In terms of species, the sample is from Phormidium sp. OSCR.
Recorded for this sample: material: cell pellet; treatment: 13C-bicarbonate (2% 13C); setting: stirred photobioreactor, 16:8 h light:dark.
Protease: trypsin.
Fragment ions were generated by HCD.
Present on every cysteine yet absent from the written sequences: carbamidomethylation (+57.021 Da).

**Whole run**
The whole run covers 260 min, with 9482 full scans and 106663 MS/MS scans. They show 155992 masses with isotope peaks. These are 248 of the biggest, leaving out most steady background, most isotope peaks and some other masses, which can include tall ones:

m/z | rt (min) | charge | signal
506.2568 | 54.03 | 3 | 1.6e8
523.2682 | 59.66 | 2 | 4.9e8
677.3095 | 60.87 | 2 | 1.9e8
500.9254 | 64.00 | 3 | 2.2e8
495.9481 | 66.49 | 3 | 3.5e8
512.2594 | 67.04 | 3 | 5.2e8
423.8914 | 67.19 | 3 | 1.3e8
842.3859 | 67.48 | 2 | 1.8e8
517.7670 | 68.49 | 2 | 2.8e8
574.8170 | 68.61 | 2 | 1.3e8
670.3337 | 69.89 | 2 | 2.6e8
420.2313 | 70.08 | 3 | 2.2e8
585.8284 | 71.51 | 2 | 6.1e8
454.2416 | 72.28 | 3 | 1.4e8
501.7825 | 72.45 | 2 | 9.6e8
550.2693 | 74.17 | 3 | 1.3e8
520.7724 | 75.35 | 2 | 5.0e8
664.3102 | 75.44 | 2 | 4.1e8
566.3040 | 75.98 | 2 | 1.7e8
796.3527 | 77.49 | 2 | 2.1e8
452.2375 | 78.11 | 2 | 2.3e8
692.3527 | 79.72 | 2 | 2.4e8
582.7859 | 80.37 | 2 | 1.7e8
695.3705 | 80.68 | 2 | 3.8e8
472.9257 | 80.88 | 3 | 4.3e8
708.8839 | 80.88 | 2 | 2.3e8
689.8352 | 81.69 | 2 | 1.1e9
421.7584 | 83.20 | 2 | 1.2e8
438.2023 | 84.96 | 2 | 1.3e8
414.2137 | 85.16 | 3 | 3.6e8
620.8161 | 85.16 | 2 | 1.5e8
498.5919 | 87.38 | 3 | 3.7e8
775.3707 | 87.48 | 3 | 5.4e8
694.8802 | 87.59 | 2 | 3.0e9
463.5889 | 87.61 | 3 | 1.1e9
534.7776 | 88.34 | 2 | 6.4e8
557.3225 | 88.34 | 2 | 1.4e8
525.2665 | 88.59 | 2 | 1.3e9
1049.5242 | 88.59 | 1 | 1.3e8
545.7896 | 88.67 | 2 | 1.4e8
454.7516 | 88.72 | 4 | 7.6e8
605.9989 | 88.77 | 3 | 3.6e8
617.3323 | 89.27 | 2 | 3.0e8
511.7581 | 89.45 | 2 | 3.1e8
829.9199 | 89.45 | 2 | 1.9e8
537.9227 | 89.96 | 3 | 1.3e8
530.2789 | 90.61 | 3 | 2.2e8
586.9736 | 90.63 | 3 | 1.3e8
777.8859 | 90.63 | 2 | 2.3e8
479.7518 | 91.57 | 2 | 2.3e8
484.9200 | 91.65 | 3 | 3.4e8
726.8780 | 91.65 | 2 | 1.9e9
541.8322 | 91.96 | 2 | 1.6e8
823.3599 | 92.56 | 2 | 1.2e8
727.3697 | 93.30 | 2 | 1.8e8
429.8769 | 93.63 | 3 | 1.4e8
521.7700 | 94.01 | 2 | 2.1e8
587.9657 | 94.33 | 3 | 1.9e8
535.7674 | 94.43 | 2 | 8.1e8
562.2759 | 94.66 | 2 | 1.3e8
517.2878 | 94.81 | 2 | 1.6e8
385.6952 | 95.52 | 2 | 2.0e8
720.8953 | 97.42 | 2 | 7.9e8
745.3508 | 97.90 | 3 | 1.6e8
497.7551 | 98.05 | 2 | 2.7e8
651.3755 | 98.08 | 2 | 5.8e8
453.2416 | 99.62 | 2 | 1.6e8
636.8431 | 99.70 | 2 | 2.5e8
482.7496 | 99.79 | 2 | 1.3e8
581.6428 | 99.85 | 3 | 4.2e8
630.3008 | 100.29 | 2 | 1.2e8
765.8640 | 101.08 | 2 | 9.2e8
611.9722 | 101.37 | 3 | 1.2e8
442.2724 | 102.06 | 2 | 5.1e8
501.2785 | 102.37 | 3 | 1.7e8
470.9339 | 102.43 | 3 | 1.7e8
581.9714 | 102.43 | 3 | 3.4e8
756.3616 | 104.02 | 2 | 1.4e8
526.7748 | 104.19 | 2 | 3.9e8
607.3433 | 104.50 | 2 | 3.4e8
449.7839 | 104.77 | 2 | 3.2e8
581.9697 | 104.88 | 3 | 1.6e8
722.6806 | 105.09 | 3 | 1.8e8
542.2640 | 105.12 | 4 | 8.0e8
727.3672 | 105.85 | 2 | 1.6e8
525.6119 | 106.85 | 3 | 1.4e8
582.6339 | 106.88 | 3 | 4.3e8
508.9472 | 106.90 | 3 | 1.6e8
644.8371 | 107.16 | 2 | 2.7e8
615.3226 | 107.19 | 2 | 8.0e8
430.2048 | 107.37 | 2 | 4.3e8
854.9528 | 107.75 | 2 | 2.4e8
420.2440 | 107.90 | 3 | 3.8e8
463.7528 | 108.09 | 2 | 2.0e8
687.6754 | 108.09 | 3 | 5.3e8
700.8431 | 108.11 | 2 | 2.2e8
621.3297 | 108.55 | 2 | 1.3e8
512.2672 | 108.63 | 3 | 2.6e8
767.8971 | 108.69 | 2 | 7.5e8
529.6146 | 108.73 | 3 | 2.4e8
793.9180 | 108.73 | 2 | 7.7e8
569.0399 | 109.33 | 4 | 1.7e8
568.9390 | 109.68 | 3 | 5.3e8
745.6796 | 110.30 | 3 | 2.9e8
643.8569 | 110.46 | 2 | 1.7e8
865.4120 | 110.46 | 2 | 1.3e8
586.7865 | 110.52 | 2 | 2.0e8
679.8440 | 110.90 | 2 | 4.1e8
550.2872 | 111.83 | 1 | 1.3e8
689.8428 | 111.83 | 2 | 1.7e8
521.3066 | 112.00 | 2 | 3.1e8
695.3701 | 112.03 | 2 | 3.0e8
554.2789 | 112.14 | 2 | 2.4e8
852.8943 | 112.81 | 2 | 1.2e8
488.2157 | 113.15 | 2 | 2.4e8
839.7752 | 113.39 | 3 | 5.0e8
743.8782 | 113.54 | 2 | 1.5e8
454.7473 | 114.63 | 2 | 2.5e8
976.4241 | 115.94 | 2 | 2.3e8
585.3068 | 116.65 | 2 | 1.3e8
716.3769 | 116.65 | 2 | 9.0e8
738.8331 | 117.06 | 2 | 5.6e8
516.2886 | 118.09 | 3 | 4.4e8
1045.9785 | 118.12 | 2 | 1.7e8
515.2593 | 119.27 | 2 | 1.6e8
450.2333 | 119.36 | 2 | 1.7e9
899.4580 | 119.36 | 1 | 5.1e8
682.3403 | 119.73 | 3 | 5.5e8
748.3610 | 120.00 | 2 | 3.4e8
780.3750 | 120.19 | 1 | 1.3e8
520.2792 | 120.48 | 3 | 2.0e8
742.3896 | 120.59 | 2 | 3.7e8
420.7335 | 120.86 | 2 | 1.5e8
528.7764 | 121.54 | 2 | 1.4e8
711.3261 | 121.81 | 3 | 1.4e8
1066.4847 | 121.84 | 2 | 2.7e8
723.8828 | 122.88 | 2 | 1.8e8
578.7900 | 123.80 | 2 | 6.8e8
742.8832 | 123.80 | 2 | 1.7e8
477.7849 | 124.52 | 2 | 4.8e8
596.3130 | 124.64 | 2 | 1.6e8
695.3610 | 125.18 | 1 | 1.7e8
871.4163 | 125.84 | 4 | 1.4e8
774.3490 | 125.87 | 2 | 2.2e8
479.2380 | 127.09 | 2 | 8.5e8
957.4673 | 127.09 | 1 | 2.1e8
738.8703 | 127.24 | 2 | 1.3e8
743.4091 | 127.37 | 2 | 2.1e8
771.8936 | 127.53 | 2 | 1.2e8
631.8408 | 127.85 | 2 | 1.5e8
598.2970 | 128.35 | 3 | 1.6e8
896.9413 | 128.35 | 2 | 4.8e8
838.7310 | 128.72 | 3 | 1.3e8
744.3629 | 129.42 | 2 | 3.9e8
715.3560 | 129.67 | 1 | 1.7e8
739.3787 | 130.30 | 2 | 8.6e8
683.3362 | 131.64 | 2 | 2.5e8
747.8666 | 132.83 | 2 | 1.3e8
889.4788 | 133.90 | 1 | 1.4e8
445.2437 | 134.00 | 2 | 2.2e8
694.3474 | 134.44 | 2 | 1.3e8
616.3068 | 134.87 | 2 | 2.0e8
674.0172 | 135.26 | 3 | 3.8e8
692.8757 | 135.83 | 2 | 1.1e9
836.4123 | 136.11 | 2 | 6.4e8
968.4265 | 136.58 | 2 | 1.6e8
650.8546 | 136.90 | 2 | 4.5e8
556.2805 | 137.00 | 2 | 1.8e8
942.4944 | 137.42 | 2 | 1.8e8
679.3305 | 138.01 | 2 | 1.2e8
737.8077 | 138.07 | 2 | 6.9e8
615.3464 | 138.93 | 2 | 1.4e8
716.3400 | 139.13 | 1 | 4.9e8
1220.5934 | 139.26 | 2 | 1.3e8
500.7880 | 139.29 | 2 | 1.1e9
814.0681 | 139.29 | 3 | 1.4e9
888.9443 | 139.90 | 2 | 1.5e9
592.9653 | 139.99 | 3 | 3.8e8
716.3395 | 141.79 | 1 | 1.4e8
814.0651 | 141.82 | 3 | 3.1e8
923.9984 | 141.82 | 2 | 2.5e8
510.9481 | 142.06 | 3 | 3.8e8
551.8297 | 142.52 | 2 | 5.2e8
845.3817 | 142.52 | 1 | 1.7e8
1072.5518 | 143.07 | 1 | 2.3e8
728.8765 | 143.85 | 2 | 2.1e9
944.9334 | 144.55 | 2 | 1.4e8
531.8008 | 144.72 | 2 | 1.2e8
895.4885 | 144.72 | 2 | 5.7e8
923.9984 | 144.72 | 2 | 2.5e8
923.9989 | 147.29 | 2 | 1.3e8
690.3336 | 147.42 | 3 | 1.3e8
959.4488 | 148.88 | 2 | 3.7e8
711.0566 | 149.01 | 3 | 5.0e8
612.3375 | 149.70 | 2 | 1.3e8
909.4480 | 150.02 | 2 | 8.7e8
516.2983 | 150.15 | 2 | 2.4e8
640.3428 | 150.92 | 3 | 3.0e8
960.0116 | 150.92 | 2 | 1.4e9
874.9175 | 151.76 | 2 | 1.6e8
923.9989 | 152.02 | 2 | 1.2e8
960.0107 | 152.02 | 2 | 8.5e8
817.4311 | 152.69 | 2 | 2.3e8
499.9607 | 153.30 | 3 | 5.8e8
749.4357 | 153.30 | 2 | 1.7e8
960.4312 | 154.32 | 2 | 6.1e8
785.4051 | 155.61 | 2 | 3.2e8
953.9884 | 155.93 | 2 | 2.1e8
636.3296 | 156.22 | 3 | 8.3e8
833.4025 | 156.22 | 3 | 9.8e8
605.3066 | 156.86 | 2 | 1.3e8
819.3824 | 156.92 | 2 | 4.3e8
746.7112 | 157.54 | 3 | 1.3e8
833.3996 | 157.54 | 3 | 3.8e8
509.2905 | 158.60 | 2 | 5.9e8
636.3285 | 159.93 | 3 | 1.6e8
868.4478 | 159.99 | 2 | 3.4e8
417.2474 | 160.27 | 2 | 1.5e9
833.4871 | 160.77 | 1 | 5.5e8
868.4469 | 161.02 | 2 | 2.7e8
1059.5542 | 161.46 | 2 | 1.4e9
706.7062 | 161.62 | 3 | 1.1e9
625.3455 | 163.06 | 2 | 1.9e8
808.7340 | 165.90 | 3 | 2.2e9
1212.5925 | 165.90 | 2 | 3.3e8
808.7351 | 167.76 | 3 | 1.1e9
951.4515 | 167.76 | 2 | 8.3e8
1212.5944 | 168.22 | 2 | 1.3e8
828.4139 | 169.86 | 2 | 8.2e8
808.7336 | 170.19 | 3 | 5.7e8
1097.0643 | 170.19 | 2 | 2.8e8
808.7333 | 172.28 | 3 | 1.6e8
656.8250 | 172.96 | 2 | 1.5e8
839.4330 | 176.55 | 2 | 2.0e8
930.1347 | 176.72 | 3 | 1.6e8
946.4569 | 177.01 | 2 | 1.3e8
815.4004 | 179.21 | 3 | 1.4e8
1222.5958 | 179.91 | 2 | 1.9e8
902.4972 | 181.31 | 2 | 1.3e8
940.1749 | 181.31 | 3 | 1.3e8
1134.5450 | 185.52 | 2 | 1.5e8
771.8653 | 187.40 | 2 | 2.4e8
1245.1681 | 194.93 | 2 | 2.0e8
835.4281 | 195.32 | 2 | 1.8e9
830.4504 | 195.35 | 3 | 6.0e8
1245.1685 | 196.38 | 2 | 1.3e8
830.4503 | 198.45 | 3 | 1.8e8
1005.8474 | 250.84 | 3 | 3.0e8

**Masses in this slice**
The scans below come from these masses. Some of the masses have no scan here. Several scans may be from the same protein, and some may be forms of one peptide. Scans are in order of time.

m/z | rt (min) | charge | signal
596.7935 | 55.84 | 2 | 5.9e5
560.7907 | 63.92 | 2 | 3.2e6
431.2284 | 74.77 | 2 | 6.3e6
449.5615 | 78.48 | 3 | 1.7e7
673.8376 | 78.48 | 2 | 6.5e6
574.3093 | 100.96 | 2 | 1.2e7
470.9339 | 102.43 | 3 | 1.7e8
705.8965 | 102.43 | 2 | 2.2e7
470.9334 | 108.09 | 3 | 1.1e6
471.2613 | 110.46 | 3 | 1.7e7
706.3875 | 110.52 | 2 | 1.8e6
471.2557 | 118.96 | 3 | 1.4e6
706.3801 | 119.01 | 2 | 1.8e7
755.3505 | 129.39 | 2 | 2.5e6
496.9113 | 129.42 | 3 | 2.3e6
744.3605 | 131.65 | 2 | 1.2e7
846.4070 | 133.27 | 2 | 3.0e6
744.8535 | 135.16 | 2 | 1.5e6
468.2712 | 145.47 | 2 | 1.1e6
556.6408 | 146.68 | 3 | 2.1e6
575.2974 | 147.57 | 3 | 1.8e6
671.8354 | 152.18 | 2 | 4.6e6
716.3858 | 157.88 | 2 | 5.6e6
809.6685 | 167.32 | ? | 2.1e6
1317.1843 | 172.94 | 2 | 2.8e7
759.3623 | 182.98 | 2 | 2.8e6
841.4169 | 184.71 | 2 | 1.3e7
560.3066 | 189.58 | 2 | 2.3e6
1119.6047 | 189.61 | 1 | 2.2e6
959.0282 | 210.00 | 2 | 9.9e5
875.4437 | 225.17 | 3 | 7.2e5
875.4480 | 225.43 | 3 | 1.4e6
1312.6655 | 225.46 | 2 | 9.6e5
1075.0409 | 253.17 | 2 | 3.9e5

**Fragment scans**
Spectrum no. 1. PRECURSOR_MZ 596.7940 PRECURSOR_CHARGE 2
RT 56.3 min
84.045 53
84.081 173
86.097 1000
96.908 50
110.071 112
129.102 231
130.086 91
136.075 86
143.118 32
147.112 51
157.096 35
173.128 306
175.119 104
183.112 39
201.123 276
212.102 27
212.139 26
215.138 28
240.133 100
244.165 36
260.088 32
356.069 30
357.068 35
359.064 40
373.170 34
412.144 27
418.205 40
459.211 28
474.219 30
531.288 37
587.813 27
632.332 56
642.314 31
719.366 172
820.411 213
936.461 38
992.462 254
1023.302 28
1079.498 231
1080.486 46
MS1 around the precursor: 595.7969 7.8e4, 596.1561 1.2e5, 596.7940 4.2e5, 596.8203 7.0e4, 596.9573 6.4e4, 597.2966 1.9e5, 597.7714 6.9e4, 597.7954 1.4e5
Fragment annotation: 84.045 = imm(Q-17) | 86.097 = imm(L/I) | 173.128 = a2 | 175.119 = y1 | 183.112 = b2-18 | 201.123 = b2 | 215.138 = int(TL) | 240.133 = b3-18 | 260.088 = int(SGD) | 373.170 = b4 | 418.205 = y3 | 474.219 = b5 | 531.288 = y4 | 632.332 = y5 | 719.366 = y6 | 820.411 = y7 | 992.462 = y9 | 1079.498 = y10
Likeliest peptide: ISGDTSTLQDR - 99%

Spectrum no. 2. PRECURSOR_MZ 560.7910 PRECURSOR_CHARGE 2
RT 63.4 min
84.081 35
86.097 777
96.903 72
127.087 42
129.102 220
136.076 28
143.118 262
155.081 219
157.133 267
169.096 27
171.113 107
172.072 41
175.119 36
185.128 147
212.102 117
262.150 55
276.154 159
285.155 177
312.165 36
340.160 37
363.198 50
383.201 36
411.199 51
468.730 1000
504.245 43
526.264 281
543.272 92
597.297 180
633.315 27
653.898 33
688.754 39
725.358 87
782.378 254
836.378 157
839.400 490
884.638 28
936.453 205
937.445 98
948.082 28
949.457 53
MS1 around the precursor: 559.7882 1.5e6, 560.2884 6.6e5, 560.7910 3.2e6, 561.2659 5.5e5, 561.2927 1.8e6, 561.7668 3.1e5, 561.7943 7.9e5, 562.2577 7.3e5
Fragment annotation: no ion series assigned
Likeliest peptide: not identified

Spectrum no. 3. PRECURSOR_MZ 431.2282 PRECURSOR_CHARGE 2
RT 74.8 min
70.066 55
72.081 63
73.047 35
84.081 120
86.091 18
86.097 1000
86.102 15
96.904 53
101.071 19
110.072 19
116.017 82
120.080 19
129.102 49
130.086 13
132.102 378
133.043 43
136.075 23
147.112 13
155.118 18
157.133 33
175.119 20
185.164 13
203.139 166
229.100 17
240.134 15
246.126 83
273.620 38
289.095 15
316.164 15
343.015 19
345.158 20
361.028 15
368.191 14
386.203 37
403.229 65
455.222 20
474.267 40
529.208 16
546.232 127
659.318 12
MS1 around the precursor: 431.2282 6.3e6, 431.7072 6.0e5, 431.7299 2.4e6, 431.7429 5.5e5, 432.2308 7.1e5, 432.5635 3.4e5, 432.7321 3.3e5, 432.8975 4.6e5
Fragment annotation: 84.081 = imm(K-17) | 86.097 = imm(L/I) | 101.071 = imm(Q) | 132.102 = y1 | 133.043 = imm(C(cam)) | 203.139 = y2 | 240.134 = b2-18 | 273.620 = b4(2+) | 289.095 = int(QC) | 345.158 = int(CLA) | 368.191 = b3-18 | 386.203 = b3 | 529.208 = b4-17 | 546.232 = b4 | 659.318 = b5
Likeliest peptide: KEQCLAL - 85%; else another sequence or form - 15%

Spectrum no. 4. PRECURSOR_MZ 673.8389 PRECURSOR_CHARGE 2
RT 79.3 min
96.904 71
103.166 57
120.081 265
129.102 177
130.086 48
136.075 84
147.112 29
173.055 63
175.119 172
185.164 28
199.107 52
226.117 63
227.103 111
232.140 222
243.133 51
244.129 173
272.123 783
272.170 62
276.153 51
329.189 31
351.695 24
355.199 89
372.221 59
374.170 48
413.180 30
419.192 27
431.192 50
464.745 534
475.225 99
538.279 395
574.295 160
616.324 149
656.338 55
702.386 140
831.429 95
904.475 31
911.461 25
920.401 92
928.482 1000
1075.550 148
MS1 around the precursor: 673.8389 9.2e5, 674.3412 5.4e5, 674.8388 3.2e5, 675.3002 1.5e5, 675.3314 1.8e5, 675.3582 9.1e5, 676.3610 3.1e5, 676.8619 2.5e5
Fragment annotation: 120.081 = imm(F) | 173.055 = b2 | 175.119 = y1 | 199.107 = int(PE-28) | 227.103 = int(PE) | 232.140 = y2 | 244.129 = a3 | 272.123 = b3 | 351.695 = y6(2+) | 355.199 = int(PEK) | 374.170 = int(FPE) | 419.192 = b4 | 464.745 = y8(2+) | 475.225 = y4 | 538.279 = y9(2+) | 574.295 = y5 | 616.324 = y11(2+) | 702.386 = y6 | 831.429 = y7 | 911.461 = y8-17 | 928.482 = y8 | 1075.550 = y9
Likeliest peptide: DGVFPEKVNEGR - 99%

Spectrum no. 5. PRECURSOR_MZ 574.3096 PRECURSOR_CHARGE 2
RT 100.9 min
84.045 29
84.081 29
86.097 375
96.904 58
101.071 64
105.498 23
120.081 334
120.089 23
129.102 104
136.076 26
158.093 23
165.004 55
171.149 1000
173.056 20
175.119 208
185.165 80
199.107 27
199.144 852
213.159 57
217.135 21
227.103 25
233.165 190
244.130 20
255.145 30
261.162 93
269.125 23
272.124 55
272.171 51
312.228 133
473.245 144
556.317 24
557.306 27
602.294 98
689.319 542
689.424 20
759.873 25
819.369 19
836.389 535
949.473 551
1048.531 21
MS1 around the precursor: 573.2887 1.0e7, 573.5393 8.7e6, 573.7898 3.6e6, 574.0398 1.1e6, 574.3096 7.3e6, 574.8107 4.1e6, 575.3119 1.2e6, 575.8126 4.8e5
Fragment annotation: 84.045 = imm(E-18) | 86.097 = imm(L/I) | 120.081 = imm(F) | 158.093 = y1-17 | 171.149 = a2 | 175.119 = y1 | 185.165 = int(VL-28) | 199.144 = b2 | 213.159 = int(VL) | 233.165 = int(LF-28) | 255.145 = y2-17 | 261.162 = int(LF) | 272.171 = y2 | 312.228 = b3 | 473.245 = y4 | 602.294 = y5 | 689.319 = y6 | 819.369 = y7-17 | 836.389 = y7 | 949.473 = y8 | 1048.531 = y9
Likeliest peptide: VVLFSENSPR - 99%

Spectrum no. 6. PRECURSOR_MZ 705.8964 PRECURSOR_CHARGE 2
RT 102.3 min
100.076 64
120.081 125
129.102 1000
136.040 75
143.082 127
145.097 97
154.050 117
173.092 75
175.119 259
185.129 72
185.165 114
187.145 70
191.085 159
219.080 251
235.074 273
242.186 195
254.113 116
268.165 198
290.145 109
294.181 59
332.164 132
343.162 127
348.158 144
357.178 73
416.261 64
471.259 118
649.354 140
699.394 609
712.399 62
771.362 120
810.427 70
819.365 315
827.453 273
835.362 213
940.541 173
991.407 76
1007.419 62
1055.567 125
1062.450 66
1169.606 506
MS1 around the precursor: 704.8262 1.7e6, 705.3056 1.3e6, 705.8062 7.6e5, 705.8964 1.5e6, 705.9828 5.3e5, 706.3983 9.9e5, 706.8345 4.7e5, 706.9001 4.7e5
Fragment annotation: 175.119 = y1 | 242.186 = b2 | 343.162 = int(NDI) | 357.178 = int(DIQ) | 416.261 = y3 | 471.259 = b4 | 649.354 = y10(2+) | 699.394 = y5 | 712.399 = b6 | 810.427 = y6-17 | 827.453 = y6 | 940.541 = y7 | 1055.567 = y8 | 1169.606 = y9
Likeliest peptide: LKNDIQPWQLR - 99%

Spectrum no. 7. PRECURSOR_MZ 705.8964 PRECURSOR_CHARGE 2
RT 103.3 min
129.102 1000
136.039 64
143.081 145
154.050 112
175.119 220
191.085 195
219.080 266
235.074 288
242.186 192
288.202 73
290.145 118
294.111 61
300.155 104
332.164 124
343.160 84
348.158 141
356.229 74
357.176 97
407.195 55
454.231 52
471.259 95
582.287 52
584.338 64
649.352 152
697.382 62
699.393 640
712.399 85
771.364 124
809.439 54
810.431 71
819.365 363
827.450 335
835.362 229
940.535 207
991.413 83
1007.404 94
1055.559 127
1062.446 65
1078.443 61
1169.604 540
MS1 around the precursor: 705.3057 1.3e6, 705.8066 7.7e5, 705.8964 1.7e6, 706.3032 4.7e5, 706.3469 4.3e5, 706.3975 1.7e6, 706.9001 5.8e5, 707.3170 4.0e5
The same precursor as scan 6. Shared peaks include scan 6's b6, y1, y5, y6, y7, y8, y9 and y10(2+).
Fragment annotation: 175.119 = y1 | 242.186 = b2 | 288.202 = y2 | 343.160 = int(NDI) | 356.229 = b3 | 357.176 = int(DIQ) | 454.231 = b4-17 | 471.259 = b4 | 584.338 = b5 | 649.352 = y10(2+) | 697.382 = prec-17(2+) | 699.393 = y5 | 712.399 = b6 | 810.431 = y6-17 | 827.450 = y6 | 940.535 = y7 | 1055.559 = y8 | 1169.604 = y9
Likeliest peptide: LKNDIQPWQLR - 99%

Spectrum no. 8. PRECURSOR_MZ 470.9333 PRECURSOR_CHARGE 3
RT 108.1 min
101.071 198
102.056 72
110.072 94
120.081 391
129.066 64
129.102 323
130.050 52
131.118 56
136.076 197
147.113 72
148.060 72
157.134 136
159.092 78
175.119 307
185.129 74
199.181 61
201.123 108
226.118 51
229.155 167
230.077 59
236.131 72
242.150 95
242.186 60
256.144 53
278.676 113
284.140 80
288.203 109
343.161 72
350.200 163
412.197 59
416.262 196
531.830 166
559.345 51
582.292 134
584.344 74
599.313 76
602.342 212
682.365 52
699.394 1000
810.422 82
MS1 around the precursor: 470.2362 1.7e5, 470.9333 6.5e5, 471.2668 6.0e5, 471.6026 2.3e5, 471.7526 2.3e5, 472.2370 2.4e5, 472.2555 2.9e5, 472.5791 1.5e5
The same neutral mass as scan 6, in a different charge state, but 6 min later. Recurring here: that scan's b2, y1, y3 and y5.
Fragment annotation: 101.071 = imm(Q) | 159.092 = imm(W) | 175.119 = y1 | 226.118 = int(QP) | 230.077 = int(ND) | 236.131 = b4(2+) | 242.150 = int(IQ) | 242.186 = b2 | 256.144 = int(PW-28) | 284.140 = int(PW) | 288.203 = y2 | 343.161 = int(NDI) | 350.200 = y5(2+) | 412.197 = int(QPW) | 416.262 = y3 | 584.344 = b5 | 602.342 = y4 | 682.365 = y5-17 | 699.394 = y5 | 810.422 = y6-17
Likeliest peptide: LKNDIQPWQLR - 99%

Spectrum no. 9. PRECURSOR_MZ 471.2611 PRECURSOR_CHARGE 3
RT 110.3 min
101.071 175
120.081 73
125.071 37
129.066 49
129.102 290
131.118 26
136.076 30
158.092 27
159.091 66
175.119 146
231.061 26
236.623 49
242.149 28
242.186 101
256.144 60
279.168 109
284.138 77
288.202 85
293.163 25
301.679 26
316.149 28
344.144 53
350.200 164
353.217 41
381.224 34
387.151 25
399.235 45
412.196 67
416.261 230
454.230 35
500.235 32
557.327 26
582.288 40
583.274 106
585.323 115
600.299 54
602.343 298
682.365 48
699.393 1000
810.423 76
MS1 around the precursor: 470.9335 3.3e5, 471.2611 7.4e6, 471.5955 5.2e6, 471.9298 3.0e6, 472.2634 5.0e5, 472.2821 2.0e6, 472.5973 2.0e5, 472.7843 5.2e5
Compared with scan 6, the neutral mass is about 0.98 Da heavier. Shared peaks include scan 6's b2, y1, y3 and y5.
Fragment annotation: 101.071 = imm(Q) | 158.092 = y1-17 | 159.091 = imm(W) | 175.119 = y1 | 231.061 = int(N(deam)D) | 236.623 = b4(2+) | 242.149 = int(IQ) | 242.186 = b2 | 256.144 = int(PW-28) | 284.138 = int(PW) | 288.202 = y2 | 293.163 = b5(2+) | 344.144 = int(N(deam)DI) | 350.200 = y5(2+) | 399.235 = y3-17 | 412.196 = int(QPW) | 416.261 = y3 | 454.230 = b4-18 | 557.327 = a5 | 585.323 = b5 | 602.343 = y4 | 682.365 = y5-17 | 699.393 = y5
Likeliest peptide: LKN(deam)DIQPWQLR - 95%

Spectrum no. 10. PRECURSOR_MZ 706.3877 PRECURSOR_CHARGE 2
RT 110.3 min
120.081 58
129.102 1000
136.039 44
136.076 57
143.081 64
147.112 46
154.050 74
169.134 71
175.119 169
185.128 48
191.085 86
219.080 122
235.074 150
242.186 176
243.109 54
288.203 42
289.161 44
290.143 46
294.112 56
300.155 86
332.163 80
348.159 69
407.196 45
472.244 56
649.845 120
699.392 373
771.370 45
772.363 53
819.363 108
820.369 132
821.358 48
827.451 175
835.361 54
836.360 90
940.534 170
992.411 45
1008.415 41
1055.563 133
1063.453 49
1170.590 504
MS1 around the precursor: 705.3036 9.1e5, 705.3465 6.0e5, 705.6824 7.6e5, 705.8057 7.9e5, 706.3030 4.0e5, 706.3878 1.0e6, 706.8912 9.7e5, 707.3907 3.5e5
Same neutral mass as scan 9, in a different charge state and at about the same time. Recurring here: that scan's b2, y1, y2 and y5.
Fragment annotation: 175.119 = y1 | 242.186 = b2 | 288.203 = y2 | 472.244 = b4 | 649.845 = y10(2+) | 699.392 = y5 | 827.451 = y6 | 940.534 = y7 | 1055.563 = y8 | 1170.590 = y9
Likeliest peptide: LKN(deam)DIQPWQLR - 99%

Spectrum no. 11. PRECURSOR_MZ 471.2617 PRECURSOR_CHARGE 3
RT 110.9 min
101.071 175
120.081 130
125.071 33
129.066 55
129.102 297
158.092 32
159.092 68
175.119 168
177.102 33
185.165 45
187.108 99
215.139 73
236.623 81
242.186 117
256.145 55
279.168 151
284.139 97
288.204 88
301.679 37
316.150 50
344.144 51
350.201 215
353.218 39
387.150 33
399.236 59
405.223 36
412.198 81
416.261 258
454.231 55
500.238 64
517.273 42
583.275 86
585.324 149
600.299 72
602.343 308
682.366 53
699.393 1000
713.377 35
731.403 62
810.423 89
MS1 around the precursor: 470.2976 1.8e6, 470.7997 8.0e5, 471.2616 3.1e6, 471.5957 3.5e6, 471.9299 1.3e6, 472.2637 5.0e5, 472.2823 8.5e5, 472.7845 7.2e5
The same precursor as scan 9. Recurring here: that scan's b4(2+), b5, y1, y2, y3, y4, y5 and y5(2+).
Fragment annotation: 101.071 = imm(Q) | 158.092 = y1-17 | 159.092 = imm(W) | 175.119 = y1 | 236.623 = b4(2+) | 242.186 = b2 | 256.145 = int(PW-28) | 284.139 = int(PW) | 288.204 = y2 | 301.679 = y4(2+) | 344.144 = int(N(deam)DI) | 350.201 = y5(2+) | 399.236 = y3-17 | 412.198 = int(QPW) | 416.261 = y3 | 454.231 = b4-18 | 585.324 = b5 | 602.343 = y4 | 682.366 = y5-17 | 699.393 = y5 | 713.377 = b6
Likeliest peptide: LKN(deam)DIQPWQLR - 95%

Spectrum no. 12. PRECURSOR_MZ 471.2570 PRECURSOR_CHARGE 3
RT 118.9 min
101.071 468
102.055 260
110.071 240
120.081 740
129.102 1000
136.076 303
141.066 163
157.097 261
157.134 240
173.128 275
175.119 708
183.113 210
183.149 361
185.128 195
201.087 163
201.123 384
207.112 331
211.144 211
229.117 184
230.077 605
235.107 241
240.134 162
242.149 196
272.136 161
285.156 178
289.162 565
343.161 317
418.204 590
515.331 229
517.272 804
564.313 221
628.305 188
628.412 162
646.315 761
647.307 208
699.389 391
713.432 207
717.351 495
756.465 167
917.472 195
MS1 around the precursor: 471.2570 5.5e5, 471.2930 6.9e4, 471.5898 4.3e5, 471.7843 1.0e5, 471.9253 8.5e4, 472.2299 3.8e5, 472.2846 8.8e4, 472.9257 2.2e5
Fragment annotation: 101.071 = imm(Q) | 102.055 = imm(E) | 129.102 = a2 | 157.097 = b2 | 157.134 = int(LA-28) | 173.128 = int(LS-28) | 175.119 = y1 | 183.113 = int(LS-18) | 183.149 = int(PL-28) | 185.128 = int(LA) | 201.087 = int(AE) | 201.123 = int(LS) | 211.144 = int(PL) | 229.117 = int(EV) | 272.136 = y2-17 | 285.156 = b3 | 289.162 = y2 | 343.161 = int(VEN) | 418.204 = y3 | 517.272 = y4 | 628.305 = y5-18 | 646.315 = y5 | 717.351 = y6 | 917.472 = y8
Likeliest peptide: VGQPLSLAEVENR - 99%

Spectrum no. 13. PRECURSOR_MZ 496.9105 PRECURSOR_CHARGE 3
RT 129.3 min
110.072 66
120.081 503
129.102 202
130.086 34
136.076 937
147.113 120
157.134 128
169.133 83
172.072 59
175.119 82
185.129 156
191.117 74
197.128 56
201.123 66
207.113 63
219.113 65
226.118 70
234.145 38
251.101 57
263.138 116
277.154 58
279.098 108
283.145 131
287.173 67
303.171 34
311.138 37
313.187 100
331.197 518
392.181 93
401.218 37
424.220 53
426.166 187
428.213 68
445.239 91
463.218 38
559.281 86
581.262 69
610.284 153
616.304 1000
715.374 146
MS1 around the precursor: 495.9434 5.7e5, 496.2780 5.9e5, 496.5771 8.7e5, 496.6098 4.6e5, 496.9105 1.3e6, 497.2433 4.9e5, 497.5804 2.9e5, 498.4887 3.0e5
Fragment annotation: 120.081 = imm(F) | 129.102 = y1-18 | 130.086 = y1-17 | 136.076 = imm(Y) | 147.113 = y1 | 157.134 = a2 | 172.072 = int(GN) | 185.129 = b2 | 191.117 = int(AF-28) | 219.113 = int(AF) | 234.145 = y2 | 251.101 = int(YD-28) | 263.138 = int(YV) | 279.098 = int(YD) | 283.145 = int(FY-28) | 311.138 = int(FY) | 313.187 = y3-18 | 331.197 = y3 | 426.166 = int(FYD) | 428.213 = y4-17 | 445.239 = y4 | 559.281 = y5 | 610.284 = b5 | 616.304 = y6 | 715.374 = y7
Likeliest peptide: LAFYDYVGNNPSK at M+1 - 99%

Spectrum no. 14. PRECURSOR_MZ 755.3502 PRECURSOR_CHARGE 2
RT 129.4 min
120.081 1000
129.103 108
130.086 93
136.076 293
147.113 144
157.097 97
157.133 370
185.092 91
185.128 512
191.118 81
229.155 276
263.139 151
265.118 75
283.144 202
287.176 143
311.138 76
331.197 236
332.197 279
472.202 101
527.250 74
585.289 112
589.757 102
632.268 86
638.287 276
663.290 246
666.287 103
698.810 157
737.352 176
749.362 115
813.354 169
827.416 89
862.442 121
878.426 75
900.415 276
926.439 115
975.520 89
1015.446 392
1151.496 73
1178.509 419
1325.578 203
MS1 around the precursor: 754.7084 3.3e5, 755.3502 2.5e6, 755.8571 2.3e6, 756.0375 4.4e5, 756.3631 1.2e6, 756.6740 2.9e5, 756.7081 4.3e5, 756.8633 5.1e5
Fragment annotation: no ion series assigned
Likeliest peptide: unassigned

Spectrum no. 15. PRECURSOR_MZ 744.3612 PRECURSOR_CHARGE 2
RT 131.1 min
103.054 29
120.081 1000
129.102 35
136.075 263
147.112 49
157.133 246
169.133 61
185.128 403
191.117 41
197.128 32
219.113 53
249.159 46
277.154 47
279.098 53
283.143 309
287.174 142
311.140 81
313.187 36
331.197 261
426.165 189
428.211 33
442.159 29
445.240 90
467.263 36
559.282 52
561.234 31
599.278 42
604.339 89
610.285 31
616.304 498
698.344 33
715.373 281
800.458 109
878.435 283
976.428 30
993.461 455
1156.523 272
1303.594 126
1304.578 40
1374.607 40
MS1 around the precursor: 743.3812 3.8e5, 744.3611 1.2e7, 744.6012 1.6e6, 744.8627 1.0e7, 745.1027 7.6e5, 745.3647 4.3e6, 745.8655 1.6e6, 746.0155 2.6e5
Fragment annotation: 120.081 = imm(F) | 129.102 = y1-18 | 136.075 = imm(Y) | 147.112 = y1 | 157.133 = a2 | 185.128 = b2 | 191.117 = int(AF-28) | 219.113 = int(AF) | 279.098 = int(YD) | 283.143 = int(FY-28) | 311.140 = int(FY) | 313.187 = y3-18 | 331.197 = y3 | 426.165 = int(FYD) | 428.211 = y4-17 | 442.159 = int(YDY) | 445.240 = y4 | 559.282 = y5 | 599.278 = y6-17 | 610.285 = b5 | 616.304 = y6 | 698.344 = y7-17 | 715.373 = y7 | 878.435 = y8 | 976.428 = y9-17 | 993.461 = y9 | 1156.523 = y10 | 1303.594 = y11
Likeliest peptide: LAFYDYVGNNPSK - 99%

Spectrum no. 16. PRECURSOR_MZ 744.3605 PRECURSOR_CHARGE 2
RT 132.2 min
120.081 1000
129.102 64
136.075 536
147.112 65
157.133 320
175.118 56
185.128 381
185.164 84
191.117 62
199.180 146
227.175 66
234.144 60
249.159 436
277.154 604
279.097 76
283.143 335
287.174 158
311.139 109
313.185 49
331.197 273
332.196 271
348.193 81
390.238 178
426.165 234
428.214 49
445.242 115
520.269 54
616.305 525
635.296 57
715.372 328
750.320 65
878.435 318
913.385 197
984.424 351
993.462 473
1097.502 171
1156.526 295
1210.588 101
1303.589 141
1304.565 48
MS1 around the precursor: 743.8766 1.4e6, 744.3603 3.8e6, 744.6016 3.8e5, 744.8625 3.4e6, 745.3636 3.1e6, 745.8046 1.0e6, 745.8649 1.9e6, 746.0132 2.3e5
The same precursor as scan 15. Shared peaks include that scan's y3, y4, y6, y7, y8, y9, y10 and y11.
Fragment annotation: 120.081 = imm(F) | 129.102 = y1-18 | 136.075 = imm(Y) | 147.112 = y1 | 157.133 = a2 | 185.128 = b2 | 234.144 = y2 | 279.097 = int(YD) | 283.143 = int(FY-28) | 311.139 = int(FY) | 313.185 = y3-18 | 331.197 = y3 | 332.196 = b3 | 426.165 = int(FYD) | 428.214 = y4-17 | 445.242 = y4 | 616.305 = y6 | 715.372 = y7 | 878.435 = y8 | 993.462 = y9 | 1156.526 = y10 | 1303.589 = y11
Likeliest peptide: LAFYDYVGNNPSK - 99%

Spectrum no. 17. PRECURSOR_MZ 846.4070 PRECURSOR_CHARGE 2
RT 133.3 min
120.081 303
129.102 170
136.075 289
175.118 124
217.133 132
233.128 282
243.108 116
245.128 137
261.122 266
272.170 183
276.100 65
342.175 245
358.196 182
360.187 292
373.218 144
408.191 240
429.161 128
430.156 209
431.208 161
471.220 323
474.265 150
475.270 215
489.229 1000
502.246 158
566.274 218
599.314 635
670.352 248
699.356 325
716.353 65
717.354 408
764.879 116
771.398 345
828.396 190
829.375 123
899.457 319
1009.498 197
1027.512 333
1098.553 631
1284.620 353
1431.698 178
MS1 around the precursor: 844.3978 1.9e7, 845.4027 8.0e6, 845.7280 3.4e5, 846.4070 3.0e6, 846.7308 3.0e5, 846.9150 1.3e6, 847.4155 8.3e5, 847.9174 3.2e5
Fragment annotation: 120.081 = imm(F) | 136.075 = imm(Y) | 175.118 = y1 | 217.133 = int(PF-28) | 233.128 = a2 | 245.128 = int(PF) | 261.122 = b2 | 272.170 = y2 | 373.218 = y3 | 408.191 = b3 | 431.208 = int(PFW) | 502.246 = int(PFWA) | 599.314 = y5 | 670.352 = y6 | 716.353 = y12(2+) | 764.879 = y13(2+) | 771.398 = y7 | 899.457 = y8 | 1009.498 = y9-18 | 1027.512 = y9 | 1098.553 = y10 | 1284.620 = y11 | 1431.698 = y12
Likeliest peptide: YPFWAQQTAPETPR - 90%

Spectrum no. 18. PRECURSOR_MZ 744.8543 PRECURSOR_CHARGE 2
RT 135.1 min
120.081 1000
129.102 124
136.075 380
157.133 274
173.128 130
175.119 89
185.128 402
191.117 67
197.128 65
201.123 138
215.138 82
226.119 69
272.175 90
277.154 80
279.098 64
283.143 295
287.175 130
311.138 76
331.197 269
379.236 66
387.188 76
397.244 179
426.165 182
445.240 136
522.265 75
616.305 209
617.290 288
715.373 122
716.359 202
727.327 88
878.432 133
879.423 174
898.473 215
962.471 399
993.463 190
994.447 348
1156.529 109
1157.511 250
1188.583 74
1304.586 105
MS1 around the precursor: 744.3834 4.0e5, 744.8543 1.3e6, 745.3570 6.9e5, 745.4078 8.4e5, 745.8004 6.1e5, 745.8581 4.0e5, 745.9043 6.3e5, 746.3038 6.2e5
Compared with scan 15, this peptide measures about 0.99 Da heavier. Recurring here: that scan's b2, y3 and y4. Moved by the same mass: scan 15's y6 to 617.290, y7 to 716.359, y8 to 879.423, y9 to 994.447, y10 to 1157.511.
Fragment annotation: 120.081 = imm(F) | 129.102 = y1-18 | 136.075 = imm(Y) | 157.133 = a2 | 185.128 = b2 | 279.098 = int(YD) | 283.143 = int(FY-28) | 311.138 = int(FY) | 331.197 = y3 | 426.165 = int(FYD) | 445.240 = y4 | 617.290 = y6 | 716.359 = y7 | 879.423 = y8 | 994.447 = y9 | 1157.511 = y10 | 1304.586 = y11
Likeliest peptide: LAFYDYVGN(deam)NPSK - 90%

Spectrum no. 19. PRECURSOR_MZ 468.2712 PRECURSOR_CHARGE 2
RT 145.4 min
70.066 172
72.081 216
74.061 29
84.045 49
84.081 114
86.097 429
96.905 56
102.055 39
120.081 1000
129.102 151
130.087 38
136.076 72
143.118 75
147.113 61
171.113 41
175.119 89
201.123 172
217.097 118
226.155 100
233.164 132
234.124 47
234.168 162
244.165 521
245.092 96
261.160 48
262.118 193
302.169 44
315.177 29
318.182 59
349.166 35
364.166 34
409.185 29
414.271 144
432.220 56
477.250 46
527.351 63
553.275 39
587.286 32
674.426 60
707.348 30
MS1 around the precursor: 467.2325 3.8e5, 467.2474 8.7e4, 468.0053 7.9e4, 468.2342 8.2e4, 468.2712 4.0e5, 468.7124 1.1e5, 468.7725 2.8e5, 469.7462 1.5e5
Fragment annotation: 70.066 = imm(P) | 84.081 = imm(K-17) | 86.097 = imm(L/I) | 120.081 = imm(F) | 129.102 = y1-18 | 130.087 = y1-17 | 143.118 = int(IG-28) | 147.113 = y1 | 171.113 = int(IG) | 226.155 = y2-18 | 233.164 = int(FI-28) | 234.124 = a2 | 244.165 = y2 | 245.092 = b2-17 | 261.160 = int(FI) | 262.118 = b2 | 318.182 = int(FIG) | 409.185 = b3 | 414.271 = y4 | 432.220 = int(NFIG) | 527.351 = y5 | 674.426 = y6
Likeliest peptide: FNFIGIPK - 99%

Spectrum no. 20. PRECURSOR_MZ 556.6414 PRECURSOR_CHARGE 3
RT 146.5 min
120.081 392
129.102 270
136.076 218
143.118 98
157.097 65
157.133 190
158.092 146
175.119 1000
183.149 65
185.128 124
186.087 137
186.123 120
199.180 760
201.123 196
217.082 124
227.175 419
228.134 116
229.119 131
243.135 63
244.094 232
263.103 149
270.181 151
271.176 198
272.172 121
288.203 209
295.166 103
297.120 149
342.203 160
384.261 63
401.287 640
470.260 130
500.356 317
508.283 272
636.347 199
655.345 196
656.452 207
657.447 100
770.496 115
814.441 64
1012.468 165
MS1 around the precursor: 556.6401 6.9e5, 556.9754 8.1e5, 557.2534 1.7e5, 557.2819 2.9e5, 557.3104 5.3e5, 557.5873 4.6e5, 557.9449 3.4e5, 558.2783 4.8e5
Fragment annotation: no ion series assigned
Likeliest peptide: none found

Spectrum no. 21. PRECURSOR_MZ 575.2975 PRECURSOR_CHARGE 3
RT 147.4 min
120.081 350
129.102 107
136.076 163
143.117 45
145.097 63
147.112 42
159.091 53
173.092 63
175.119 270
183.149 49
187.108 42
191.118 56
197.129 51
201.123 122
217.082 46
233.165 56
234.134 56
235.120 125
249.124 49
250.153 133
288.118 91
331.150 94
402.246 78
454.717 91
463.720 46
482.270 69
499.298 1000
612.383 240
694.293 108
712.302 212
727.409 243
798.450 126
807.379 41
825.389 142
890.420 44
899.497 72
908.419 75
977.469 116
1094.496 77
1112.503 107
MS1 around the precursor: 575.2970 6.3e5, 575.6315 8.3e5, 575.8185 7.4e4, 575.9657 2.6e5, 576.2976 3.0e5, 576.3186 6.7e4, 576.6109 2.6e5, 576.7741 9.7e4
Fragment annotation: no ion series assigned
Likeliest peptide: no peptide assigned

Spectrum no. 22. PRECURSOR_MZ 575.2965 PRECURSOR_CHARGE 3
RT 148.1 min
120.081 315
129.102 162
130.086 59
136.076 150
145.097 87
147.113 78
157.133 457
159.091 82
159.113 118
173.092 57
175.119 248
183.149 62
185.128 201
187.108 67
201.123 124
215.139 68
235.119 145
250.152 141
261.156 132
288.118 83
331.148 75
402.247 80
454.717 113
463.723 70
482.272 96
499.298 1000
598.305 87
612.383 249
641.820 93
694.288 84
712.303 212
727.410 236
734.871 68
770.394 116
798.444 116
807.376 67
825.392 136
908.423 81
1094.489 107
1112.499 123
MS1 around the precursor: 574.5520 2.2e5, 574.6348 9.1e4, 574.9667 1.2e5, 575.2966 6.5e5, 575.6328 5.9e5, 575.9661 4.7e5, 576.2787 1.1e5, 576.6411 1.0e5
Fragment annotation: no ion series assigned
Likeliest peptide: unknown

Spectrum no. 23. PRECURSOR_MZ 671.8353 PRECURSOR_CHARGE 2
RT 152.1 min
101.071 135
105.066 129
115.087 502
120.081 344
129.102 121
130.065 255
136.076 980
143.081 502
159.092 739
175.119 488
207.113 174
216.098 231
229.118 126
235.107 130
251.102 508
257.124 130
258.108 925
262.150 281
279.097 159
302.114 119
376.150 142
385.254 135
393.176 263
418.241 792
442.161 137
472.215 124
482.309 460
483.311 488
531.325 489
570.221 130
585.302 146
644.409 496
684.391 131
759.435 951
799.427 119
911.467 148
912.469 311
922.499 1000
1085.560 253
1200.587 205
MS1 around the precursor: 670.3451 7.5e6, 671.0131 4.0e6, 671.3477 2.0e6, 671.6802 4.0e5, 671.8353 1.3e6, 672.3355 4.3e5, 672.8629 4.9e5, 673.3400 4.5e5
Fragment annotation: 115.087 = a2 | 136.076 = imm(Y) | 143.081 = b2 | 175.119 = y1 | 229.118 = int(DL) | 251.102 = int(DY-28) | 258.108 = b3 | 262.150 = y2 | 279.097 = int(DY) | 418.241 = y4 | 442.161 = int(DYY) | 531.325 = y5 | 644.409 = y6 | 759.435 = y7 | 922.499 = y8 | 1085.560 = y9 | 1200.587 = y10
Likeliest peptide: AADYYDLLGVSR - 99%

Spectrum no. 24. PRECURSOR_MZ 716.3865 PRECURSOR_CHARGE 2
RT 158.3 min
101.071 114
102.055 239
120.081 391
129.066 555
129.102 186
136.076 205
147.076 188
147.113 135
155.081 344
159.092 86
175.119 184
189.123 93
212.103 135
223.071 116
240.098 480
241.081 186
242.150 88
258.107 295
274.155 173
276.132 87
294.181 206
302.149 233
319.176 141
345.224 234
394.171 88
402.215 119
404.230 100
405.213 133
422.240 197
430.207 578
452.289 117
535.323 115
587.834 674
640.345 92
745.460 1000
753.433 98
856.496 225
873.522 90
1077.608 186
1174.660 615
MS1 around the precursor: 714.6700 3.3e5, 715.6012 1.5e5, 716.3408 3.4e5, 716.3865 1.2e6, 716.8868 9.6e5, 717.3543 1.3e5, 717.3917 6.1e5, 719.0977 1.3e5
Fragment annotation: 101.071 = imm(Q) | 102.055 = a1 | 120.081 = imm(F) | 129.102 = y1-18 | 147.113 = y1 | 155.081 = int(PG) | 240.098 = b2-18 | 241.081 = b2-17 | 242.150 = int(IQ) | 258.107 = b2 | 276.132 = int(FQ) | 294.181 = y2 | 302.149 = int(PGF) | 394.171 = b4-18 | 404.230 = y3-18 | 405.213 = y3-17 | 422.240 = y3 | 430.207 = int(QPGF) | 452.289 = int(QPLI) | 535.323 = y4 | 587.834 = y10(2+) | 640.345 = int(PGFQPL) | 745.460 = y6 | 856.496 = y7-17 | 873.522 = y7 | 1077.608 = y9 | 1174.660 = y10
Likeliest peptide: EQPGFQPLIQFK - 99%

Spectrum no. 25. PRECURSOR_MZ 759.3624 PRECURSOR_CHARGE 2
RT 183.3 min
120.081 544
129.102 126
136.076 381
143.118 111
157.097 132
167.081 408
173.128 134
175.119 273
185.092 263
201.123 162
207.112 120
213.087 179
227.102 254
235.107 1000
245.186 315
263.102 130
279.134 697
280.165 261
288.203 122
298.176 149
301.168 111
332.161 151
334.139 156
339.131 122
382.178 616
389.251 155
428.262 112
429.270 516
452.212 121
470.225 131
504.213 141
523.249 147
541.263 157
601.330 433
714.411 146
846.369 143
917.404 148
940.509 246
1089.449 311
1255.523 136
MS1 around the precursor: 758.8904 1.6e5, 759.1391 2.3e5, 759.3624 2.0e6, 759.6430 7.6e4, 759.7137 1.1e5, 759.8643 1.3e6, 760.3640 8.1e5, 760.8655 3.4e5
Fragment annotation: 136.076 = imm(Y) | 245.186 = y2 | 280.165 = int(PSI-18) | 298.176 = int(PSI) | 332.161 = int(AM(ox)L) | 334.139 = b3-18 | 429.270 = y4 | 846.369 = b7 | 917.404 = b8 | 1089.449 = b10 | 1255.523 = b12-18
Likeliest peptide: YSTYAM(ox)LAGDPSIL - 80%; else another sequence or form - 20%

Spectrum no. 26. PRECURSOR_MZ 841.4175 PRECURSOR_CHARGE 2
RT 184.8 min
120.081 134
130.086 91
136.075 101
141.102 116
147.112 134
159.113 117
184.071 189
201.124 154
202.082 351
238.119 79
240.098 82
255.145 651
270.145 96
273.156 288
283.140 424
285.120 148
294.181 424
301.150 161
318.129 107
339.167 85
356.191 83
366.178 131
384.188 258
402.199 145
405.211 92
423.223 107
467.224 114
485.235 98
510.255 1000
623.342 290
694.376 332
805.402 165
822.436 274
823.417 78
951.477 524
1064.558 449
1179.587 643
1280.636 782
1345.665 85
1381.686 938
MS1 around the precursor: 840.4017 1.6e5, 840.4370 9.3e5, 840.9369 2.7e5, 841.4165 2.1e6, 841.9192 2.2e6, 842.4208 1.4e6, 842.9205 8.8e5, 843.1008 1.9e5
Fragment annotation: 120.081 = imm(F) | 130.086 = y1-17 | 147.112 = y1 | 184.071 = b3-18 | 201.124 = int(VT) | 202.082 = b3 | 273.156 = a4 | 283.140 = b4-18 | 294.181 = y2 | 301.150 = b4 | 318.129 = int(TTD) | 384.188 = b5-18 | 402.199 = b5 | 405.211 = y3-18 | 423.223 = y3 | 485.235 = b6-18 | 510.255 = y4 | 623.342 = y5 | 694.376 = y6 | 805.402 = y7-17 | 822.436 = y7 | 951.477 = y8 | 1064.558 = y9 | 1179.587 = y10 | 1280.636 = y11 | 1381.686 = y12
Likeliest peptide: GGSVTTDLEQAISEFK - 99%

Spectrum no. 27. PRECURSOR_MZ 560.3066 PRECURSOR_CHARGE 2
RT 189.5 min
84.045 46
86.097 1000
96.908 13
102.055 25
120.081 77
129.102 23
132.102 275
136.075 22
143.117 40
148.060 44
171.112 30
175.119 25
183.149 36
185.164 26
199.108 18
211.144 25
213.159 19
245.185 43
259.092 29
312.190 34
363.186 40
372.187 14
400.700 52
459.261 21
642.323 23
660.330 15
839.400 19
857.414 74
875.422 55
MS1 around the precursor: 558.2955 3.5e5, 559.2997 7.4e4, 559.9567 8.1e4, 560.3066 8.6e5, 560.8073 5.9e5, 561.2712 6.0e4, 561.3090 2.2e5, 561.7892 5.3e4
Fragment annotation: 86.097 = imm(L/I) | 120.081 = imm(F) | 132.102 = y1 | 171.112 = a2 | 183.149 = int(PI-28) | 199.108 = b2 | 211.144 = int(PI) | 245.185 = y2 | 312.190 = b3 | 459.261 = b4 | 642.323 = b7-18 | 660.330 = b7 | 857.414 = b10-18 | 875.422 = b10
Likeliest peptide: TPIFGGSTGGLL - 99%

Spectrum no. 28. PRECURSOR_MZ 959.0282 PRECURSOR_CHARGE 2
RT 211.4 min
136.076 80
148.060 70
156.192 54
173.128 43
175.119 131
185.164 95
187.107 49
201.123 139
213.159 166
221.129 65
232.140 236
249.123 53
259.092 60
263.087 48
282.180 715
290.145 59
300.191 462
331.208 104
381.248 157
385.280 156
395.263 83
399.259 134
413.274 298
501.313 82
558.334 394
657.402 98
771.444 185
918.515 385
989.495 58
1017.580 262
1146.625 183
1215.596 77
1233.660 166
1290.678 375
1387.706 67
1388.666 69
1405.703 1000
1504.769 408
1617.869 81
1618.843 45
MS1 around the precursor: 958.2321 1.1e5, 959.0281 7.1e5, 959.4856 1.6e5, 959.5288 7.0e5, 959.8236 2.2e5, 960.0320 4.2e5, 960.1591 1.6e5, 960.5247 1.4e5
Fragment annotation: no ion series assigned
Likeliest peptide: no confident match

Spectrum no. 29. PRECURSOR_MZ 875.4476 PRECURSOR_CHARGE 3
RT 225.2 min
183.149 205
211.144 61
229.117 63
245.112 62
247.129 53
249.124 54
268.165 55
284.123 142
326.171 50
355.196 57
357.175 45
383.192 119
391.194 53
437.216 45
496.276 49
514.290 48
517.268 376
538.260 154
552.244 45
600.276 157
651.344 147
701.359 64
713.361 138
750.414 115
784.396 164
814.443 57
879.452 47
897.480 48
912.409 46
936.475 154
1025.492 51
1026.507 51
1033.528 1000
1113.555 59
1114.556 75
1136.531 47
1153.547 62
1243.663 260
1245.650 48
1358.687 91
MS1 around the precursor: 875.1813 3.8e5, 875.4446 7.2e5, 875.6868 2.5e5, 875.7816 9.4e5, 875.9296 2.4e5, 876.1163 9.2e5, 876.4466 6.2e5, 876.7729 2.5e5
Fragment annotation: 183.149 = int(PI-28) | 211.144 = int(PI) | 229.117 = int(ID) | 249.124 = b2 | 268.165 = int(IPG) | 284.123 = int(PGQ(deam)) | 326.171 = y5(2+) | 357.175 = int(GAID) | 383.192 = int(PGQ(deam)V) | 391.194 = y3 | 496.276 = int(PGQ(deam)VL) | 517.268 = y9(2+) | 538.260 = y4 | 552.244 = b5-18 | 651.344 = y5 | 750.414 = y6 | 879.452 = y7 | 912.409 = b8 | 936.475 = y8 | 1025.492 = b9 | 1033.528 = y9 | 1136.531 = b11-17 | 1153.547 = b11 | 1243.663 = y11 | 1358.687 = y12
Likeliest peptide: FTYSAIDNLGAIDPIPGQ(deam)VLFTDR - 99%

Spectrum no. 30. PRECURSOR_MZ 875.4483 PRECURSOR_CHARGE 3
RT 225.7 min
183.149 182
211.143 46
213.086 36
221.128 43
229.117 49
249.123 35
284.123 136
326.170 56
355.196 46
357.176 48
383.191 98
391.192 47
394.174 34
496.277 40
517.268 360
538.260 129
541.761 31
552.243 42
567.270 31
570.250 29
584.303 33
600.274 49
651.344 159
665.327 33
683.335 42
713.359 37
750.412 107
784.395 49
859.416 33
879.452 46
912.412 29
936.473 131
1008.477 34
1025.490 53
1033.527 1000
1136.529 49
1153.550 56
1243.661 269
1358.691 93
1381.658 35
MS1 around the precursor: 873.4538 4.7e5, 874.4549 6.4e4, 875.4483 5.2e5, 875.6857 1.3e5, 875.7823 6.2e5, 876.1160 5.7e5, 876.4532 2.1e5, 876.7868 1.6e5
The same precursor as scan 29. Recurring here: that scan's y5, y6, y7, y8, y9, y9(2+), y11 and y12.
Fragment annotation: 183.149 = int(PI-28) | 211.143 = int(PI) | 213.086 = int(DP) | 221.128 = a2 | 229.117 = int(ID) | 249.123 = b2 | 284.123 = int(PGQ(deam)) | 326.170 = int(IDP) | 357.176 = int(GAID) | 383.191 = int(PGQ(deam)V) | 391.192 = y3 | 394.174 = b3-18 | 496.277 = int(PGQ(deam)VL) | 517.268 = y9(2+) | 538.260 = y4 | 552.243 = b5-18 | 570.250 = b5 | 651.344 = y5 | 665.327 = b6-18 | 683.335 = b6 | 750.412 = y6 | 879.452 = y7 | 912.412 = b8 | 936.473 = y8 | 1025.490 = b9 | 1033.527 = y9 | 1136.529 = b11-17 | 1153.550 = b11 | 1243.661 = y11 | 1358.691 = y12 | 1381.658 = b13
Likeliest peptide: FTYSAIDNLGAIDPIPGQ(deam)VLFTDR - 99%

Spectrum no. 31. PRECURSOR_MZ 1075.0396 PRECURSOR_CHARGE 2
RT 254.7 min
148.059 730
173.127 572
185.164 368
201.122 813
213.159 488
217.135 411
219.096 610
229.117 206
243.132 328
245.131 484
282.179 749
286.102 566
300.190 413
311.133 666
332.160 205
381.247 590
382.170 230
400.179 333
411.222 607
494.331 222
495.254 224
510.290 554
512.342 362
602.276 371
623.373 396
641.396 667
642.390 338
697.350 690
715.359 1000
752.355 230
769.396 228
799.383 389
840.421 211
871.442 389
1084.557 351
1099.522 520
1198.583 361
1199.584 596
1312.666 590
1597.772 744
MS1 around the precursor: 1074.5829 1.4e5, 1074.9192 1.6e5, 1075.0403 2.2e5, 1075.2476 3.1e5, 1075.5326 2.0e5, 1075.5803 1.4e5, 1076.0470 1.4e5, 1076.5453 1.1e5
Fragment annotation: no ion series assigned
Likeliest peptide: none found

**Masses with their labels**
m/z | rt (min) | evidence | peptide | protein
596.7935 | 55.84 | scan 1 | ISGDTSTLQDR | -
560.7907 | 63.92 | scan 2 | unknown | -
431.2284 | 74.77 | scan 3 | KEQCLAL | Photosystem I reaction center subunit II (A0A1U7J8S7)
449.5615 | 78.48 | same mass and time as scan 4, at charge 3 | DGVFPEKVNEGR | Photosystem I reaction center subunit II (A0A1U7J8S7)
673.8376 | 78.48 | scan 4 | DGVFPEKVNEGR | Photosystem I reaction center subunit II (A0A1U7J8S7)
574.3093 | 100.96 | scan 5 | VVLFSENSPR | -
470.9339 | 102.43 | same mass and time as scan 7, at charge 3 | LKNDIQPWQLR | -
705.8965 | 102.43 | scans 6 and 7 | LKNDIQPWQLR | -
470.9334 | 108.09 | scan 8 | LKNDIQPWQLR | -
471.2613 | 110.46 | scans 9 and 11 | LKN(deam)DIQPWQLR | -
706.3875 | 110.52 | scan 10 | LKN(deam)DIQPWQLR | -
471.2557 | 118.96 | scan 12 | VGQPLSLAEVENR | -
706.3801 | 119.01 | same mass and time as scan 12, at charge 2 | VGQPLSLAEVENR | -
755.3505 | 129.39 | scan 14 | unknown | -
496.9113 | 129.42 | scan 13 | LAFYDYVGNNPSK at M+1 | -
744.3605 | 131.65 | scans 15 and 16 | LAFYDYVGNNPSK | -
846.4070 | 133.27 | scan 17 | YPFWAQQTAPETPR | -
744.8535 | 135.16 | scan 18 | LAFYDYVGN(deam)NPSK | -
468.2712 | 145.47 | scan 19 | FNFIGIPK | -
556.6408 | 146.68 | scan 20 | unknown | -
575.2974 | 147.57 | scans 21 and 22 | unknown | -
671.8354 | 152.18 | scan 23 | AADYYDLLGVSR | -
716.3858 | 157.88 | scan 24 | EQPGFQPLIQFK | -
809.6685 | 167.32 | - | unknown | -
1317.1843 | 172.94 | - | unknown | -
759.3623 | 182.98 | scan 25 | YSTYAM(ox)LAGDPSIL (uncertain) | -
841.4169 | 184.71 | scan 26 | GGSVTTDLEQAISEFK | -
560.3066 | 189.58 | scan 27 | TPIFGGSTGGLL | Photosystem I reaction center subunit II (A0A1U7J8S7)
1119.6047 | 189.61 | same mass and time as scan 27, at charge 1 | TPIFGGSTGGLL | Photosystem I reaction center subunit II (A0A1U7J8S7)
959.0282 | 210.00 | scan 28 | unknown | -
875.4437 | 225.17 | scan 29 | FTYSAIDNLGAIDPIPGQ(deam)VLFTDR | -
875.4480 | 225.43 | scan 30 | FTYSAIDNLGAIDPIPGQ(deam)VLFTDR | -
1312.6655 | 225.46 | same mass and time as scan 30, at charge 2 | FTYSAIDNLGAIDPIPGQ(deam)VLFTDR | -
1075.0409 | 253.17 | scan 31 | unknown | -

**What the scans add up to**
- Scans 3, 4 and 27: 3 peptides of Photosystem I reaction center subunit II (NIES30_03760, A0A1U7J8S7, Phormidium tenue). These scans cover residues 9-20, 63-69 and 102-113 of its 142 residues.